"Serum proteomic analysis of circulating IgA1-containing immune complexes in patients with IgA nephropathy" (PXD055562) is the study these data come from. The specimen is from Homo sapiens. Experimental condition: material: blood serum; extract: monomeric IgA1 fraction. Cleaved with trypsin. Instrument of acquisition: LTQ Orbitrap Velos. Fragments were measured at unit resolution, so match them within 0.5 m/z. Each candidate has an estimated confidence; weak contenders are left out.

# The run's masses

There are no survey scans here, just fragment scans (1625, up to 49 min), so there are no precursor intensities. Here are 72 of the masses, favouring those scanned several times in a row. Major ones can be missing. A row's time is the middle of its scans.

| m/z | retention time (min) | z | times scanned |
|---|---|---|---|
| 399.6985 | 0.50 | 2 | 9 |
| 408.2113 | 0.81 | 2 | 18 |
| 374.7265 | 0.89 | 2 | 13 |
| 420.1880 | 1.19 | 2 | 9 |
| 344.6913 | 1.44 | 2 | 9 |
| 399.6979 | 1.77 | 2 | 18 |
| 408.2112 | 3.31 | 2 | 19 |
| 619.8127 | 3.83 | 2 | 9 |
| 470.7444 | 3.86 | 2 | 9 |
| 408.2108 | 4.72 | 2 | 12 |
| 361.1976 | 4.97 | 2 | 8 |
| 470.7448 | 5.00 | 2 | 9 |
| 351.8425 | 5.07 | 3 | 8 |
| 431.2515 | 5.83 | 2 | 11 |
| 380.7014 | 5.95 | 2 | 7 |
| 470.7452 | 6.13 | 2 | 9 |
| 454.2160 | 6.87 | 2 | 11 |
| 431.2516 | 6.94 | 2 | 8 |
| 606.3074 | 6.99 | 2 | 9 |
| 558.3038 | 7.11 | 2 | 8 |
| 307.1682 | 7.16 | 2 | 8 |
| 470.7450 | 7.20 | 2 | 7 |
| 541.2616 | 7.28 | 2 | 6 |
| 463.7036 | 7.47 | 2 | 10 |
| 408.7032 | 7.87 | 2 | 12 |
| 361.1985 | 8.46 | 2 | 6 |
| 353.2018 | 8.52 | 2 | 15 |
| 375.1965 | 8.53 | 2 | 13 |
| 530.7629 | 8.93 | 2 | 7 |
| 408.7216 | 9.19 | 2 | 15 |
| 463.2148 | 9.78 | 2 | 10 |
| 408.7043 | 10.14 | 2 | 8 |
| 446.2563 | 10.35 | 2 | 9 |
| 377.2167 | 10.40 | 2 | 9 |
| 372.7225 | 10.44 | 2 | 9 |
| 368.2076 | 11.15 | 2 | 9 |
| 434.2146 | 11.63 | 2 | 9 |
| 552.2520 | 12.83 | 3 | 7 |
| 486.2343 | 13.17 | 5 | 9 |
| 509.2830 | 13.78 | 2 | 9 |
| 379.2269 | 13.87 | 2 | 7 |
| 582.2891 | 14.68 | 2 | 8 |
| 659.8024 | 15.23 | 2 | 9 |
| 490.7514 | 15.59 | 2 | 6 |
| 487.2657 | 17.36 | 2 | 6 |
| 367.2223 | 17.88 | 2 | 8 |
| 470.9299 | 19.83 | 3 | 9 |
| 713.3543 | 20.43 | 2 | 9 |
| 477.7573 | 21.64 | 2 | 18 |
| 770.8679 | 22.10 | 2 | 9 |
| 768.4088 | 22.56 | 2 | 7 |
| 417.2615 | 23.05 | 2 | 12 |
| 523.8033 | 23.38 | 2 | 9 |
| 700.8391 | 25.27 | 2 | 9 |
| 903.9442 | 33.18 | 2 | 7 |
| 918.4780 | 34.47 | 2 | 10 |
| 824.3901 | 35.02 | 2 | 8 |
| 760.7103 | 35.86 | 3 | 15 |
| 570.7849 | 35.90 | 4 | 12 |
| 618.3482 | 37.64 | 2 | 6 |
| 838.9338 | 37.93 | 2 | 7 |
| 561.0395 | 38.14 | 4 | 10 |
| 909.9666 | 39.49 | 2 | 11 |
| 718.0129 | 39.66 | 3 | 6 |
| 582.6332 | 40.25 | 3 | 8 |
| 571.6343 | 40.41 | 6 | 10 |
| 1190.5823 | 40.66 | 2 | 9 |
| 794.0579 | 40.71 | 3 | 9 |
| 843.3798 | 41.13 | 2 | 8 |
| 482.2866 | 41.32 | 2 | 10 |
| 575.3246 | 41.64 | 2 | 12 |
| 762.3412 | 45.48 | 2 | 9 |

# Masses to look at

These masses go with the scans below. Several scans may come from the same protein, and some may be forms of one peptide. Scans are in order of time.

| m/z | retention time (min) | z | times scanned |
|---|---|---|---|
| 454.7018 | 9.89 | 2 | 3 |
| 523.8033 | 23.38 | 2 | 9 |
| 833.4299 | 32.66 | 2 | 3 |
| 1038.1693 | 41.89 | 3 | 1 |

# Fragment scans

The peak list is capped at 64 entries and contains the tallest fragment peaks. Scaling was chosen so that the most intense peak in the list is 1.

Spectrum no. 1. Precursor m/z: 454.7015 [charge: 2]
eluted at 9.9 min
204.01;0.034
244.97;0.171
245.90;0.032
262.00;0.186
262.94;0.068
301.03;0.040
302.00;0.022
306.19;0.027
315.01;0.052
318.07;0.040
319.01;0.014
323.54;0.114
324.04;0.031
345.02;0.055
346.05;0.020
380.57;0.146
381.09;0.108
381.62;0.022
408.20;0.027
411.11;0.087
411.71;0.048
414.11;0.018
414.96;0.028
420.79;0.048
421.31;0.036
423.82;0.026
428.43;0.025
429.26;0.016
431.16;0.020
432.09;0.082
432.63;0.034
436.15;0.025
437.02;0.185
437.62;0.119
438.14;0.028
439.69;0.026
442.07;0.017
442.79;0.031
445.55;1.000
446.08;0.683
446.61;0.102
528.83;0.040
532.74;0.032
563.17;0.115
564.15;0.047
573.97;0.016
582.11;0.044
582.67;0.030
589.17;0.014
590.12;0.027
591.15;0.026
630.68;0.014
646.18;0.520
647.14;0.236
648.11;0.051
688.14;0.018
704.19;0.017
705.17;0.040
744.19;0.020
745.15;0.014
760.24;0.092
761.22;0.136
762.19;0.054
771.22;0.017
Peaks accounted for: 204.01 is y2; 563.17 is y6; 244.97 is b2; 705.17 is b7; 323.54 is y7-H2O(2+); 761.22 is y8-H2O; 381.09 is y8-H2O(2+); 318.07 is a3; 445.55 is precursor-H2O(2+); 564.15 is y6+i
Proposed sequence: EDTTNSGGK (0.90)
From: Podocalyxin (PODXL, O00592)

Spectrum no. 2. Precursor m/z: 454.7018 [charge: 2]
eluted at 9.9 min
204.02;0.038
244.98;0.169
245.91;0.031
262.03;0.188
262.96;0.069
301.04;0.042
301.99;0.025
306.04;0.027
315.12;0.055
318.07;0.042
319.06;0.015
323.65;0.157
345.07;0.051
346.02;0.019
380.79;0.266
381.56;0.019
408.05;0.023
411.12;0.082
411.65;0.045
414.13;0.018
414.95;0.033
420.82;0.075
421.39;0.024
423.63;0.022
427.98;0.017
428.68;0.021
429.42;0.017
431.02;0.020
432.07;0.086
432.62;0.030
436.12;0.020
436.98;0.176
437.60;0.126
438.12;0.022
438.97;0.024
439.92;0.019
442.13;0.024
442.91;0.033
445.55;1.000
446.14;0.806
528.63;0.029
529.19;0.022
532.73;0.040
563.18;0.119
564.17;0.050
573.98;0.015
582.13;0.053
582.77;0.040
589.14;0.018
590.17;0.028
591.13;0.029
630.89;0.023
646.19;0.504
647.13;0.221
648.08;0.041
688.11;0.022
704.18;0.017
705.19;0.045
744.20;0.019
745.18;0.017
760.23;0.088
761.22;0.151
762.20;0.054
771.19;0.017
The same precursor as scan 1 and at about the same time. Recurring here: that scan's b2, b7, y2 and y6.
Peaks accounted for: 204.02 is y2; 563.18 is y6; 244.98 is b2; 705.19 is b7; 323.65 is y7-H2O(2+); 761.22 is y8-H2O; 688.11 is b7-NH3; 318.07 is a3; 445.55 is precursor-H2O(2+); 564.17 is y6+i
Proposed sequence: EDTTNSGGK (0.85) or something else (0.15)
From: Podocalyxin (PODXL, O00592)

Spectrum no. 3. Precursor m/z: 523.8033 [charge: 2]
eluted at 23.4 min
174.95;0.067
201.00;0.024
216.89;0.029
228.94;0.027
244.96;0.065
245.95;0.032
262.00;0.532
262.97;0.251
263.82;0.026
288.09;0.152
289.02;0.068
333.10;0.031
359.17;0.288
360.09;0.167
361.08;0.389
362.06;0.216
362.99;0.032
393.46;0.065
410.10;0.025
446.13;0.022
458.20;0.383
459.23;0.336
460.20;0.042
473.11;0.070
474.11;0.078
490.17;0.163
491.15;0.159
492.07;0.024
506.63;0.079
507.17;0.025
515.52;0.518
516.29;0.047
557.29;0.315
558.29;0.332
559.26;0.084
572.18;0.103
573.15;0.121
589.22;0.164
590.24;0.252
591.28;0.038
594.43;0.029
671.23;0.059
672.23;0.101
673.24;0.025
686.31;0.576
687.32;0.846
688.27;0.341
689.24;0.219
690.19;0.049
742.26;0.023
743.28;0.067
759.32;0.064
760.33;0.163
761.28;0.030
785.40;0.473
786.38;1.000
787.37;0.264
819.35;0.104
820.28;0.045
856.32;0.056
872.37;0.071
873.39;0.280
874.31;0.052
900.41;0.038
Peaks accounted for: 174.95 is y1; 288.09 is y2; 359.17 is y3; 786.38 is y7; 446.13 is b4; 759.32 is b7; 872.37 is b8; 671.23 is b6-NH3; 742.26 is b7-NH3; 787.37 is y7+i
Proposed sequence: FLGQLEAIR (0.80) or something else (0.20)
From: Myosin-15 (MYH15, Q9Y2K3), if the peptide is right

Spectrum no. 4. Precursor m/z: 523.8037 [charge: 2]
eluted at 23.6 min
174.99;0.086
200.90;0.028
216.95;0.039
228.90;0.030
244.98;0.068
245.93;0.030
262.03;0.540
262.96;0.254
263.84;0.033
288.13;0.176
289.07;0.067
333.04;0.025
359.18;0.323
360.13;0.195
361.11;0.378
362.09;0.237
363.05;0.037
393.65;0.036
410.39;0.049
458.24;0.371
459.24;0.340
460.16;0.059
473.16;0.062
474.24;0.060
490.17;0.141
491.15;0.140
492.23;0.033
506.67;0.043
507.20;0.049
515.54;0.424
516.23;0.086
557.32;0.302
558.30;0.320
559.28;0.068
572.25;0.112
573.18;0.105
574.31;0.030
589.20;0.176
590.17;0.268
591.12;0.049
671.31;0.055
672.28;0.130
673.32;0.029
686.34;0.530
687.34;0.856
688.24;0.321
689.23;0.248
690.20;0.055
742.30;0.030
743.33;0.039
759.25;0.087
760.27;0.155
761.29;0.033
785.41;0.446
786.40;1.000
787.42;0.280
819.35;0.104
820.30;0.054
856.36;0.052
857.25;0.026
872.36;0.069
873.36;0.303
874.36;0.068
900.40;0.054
Peaks accounted for: 174.99 is y1; 288.13 is y2; 359.18 is y3; 786.40 is y7; 393.65 is y7(2+); 759.25 is b7; 872.36 is b8; 671.31 is b6-NH3; 742.30 is b7-NH3; 787.42 is y7+i
Proposed sequence: FLGQLEAIR (0.65) or something else (0.35)
From: Myosin-15 (MYH15, Q9Y2K3), if the peptide is right

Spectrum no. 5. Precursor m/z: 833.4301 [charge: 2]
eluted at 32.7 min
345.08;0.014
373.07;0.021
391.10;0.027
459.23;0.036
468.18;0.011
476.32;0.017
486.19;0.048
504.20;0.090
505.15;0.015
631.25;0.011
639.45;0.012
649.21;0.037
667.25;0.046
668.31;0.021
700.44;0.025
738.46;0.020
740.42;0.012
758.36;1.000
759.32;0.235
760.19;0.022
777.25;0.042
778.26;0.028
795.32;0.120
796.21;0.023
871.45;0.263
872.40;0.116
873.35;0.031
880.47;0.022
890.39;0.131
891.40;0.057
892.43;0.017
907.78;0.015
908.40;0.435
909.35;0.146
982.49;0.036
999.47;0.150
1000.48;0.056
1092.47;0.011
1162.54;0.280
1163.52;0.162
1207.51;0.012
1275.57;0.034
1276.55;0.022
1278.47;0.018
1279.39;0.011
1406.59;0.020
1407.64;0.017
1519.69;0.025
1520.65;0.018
Peaks accounted for: 459.23 is b4; 1519.69 is b13; 890.39 is b8-NH3; 891.40 is b8-NH3+i; 1520.65 is b13+i
Proposed sequence: ELSEPDVHGQWKLK (0.55) or something else (0.45)
From: Titin (TTN, Q8WZ42), if the peptide is right

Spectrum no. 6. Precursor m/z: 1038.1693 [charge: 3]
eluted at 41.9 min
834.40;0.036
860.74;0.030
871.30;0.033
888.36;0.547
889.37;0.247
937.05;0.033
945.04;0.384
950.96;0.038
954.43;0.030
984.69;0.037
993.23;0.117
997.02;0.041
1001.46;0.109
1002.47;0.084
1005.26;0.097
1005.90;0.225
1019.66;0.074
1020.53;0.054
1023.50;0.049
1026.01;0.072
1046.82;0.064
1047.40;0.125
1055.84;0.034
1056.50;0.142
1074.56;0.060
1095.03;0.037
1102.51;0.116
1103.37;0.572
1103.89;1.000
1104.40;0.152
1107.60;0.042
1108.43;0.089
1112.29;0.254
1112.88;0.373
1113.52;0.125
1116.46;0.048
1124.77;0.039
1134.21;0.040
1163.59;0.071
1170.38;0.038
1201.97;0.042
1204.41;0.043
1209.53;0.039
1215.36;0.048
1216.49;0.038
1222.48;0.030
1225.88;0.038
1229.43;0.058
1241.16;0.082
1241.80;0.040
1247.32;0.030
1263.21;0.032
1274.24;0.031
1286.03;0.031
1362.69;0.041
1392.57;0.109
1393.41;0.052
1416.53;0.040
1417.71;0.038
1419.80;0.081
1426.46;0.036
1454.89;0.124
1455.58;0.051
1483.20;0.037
Peaks accounted for: 888.36 is y9; 1001.46 is y10; 1102.51 is y11; 1163.59 is y23(2+); 1116.46 is b11; 1229.43 is b12; 1392.57 is b13; 1005.90 is b19(2+); 1112.88 is b21(2+); 1454.89 is b28(2+); 1103.37 is b21-H2O(2+); 889.37 is y9+i; 1002.47 is y10+i; 1393.41 is b13+i
Proposed sequence: NFPPSQDASGDLYTTSSQLTLPATQCLAGK as its M+1 isotope (0.80) or something else (0.20)
From: Immunoglobulin heavy constant alpha 1 (IGHA1, P01876), if the peptide is right

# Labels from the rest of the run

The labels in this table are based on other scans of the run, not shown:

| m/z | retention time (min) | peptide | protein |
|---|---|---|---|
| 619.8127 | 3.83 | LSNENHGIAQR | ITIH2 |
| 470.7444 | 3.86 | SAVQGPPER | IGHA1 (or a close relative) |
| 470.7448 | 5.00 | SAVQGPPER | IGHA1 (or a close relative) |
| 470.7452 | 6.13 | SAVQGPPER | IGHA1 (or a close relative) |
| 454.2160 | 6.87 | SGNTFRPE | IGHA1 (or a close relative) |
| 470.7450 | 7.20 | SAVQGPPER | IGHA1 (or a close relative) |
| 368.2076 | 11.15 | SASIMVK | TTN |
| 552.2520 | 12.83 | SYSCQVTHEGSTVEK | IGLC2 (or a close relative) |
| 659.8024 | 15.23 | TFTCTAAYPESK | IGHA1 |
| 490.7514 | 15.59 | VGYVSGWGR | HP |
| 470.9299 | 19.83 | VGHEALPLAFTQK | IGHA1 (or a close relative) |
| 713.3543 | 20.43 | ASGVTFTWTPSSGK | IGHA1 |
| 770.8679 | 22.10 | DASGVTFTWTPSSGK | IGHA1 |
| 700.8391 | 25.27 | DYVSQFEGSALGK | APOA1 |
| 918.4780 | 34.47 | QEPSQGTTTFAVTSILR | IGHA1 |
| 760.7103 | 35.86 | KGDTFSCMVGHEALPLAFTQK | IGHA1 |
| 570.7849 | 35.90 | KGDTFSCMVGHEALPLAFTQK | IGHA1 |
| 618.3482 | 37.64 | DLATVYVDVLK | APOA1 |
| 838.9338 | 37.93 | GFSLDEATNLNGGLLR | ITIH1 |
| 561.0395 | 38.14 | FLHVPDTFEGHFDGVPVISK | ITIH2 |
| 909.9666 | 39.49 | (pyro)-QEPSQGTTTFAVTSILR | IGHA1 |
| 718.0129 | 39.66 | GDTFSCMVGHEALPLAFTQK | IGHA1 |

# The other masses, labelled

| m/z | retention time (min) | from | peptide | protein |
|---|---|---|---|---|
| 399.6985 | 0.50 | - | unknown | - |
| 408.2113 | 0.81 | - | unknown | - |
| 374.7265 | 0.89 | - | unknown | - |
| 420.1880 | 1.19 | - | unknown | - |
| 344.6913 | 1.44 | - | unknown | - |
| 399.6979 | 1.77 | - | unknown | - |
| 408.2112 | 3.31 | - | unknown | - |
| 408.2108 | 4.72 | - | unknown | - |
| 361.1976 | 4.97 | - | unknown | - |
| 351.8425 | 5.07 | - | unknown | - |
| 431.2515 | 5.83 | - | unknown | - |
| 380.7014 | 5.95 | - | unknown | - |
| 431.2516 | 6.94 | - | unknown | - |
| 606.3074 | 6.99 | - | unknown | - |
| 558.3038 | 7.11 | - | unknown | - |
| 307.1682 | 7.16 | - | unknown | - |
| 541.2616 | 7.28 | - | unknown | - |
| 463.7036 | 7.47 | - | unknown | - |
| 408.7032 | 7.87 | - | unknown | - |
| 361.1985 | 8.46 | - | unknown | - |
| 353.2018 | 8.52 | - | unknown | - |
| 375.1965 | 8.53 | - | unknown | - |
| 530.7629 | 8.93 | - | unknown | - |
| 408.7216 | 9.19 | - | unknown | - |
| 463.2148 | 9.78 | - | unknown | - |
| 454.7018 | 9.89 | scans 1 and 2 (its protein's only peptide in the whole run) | EDTTNSGGK | PODXL (rests on one peptide) |
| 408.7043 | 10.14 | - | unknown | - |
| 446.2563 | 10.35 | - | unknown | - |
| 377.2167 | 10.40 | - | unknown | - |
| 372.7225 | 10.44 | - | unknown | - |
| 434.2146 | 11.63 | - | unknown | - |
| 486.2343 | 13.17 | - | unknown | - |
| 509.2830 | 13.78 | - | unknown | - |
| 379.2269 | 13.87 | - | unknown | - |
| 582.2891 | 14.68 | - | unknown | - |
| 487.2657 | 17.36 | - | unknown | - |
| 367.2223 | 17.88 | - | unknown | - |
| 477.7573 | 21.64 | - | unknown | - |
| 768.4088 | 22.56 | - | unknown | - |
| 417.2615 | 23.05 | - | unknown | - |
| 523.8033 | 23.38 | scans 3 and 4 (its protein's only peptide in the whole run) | FLGQLEAIR (uncertain) | MYH15, if the peptide is right (rests on one peptide) |
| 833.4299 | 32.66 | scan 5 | ELSEPDVHGQWKLK (uncertain) | TTN, if the peptide is right |
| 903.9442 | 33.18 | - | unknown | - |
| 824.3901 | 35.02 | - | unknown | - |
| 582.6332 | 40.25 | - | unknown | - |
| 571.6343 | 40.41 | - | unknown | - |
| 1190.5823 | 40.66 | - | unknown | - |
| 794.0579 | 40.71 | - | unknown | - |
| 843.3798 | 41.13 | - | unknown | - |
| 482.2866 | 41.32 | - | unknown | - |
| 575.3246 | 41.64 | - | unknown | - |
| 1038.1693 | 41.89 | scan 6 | NFPPSQDASGDLYTTSSQLTLPATQCLAGK as its M+1 isotope (uncertain) | IGHA1, if the peptide is right |
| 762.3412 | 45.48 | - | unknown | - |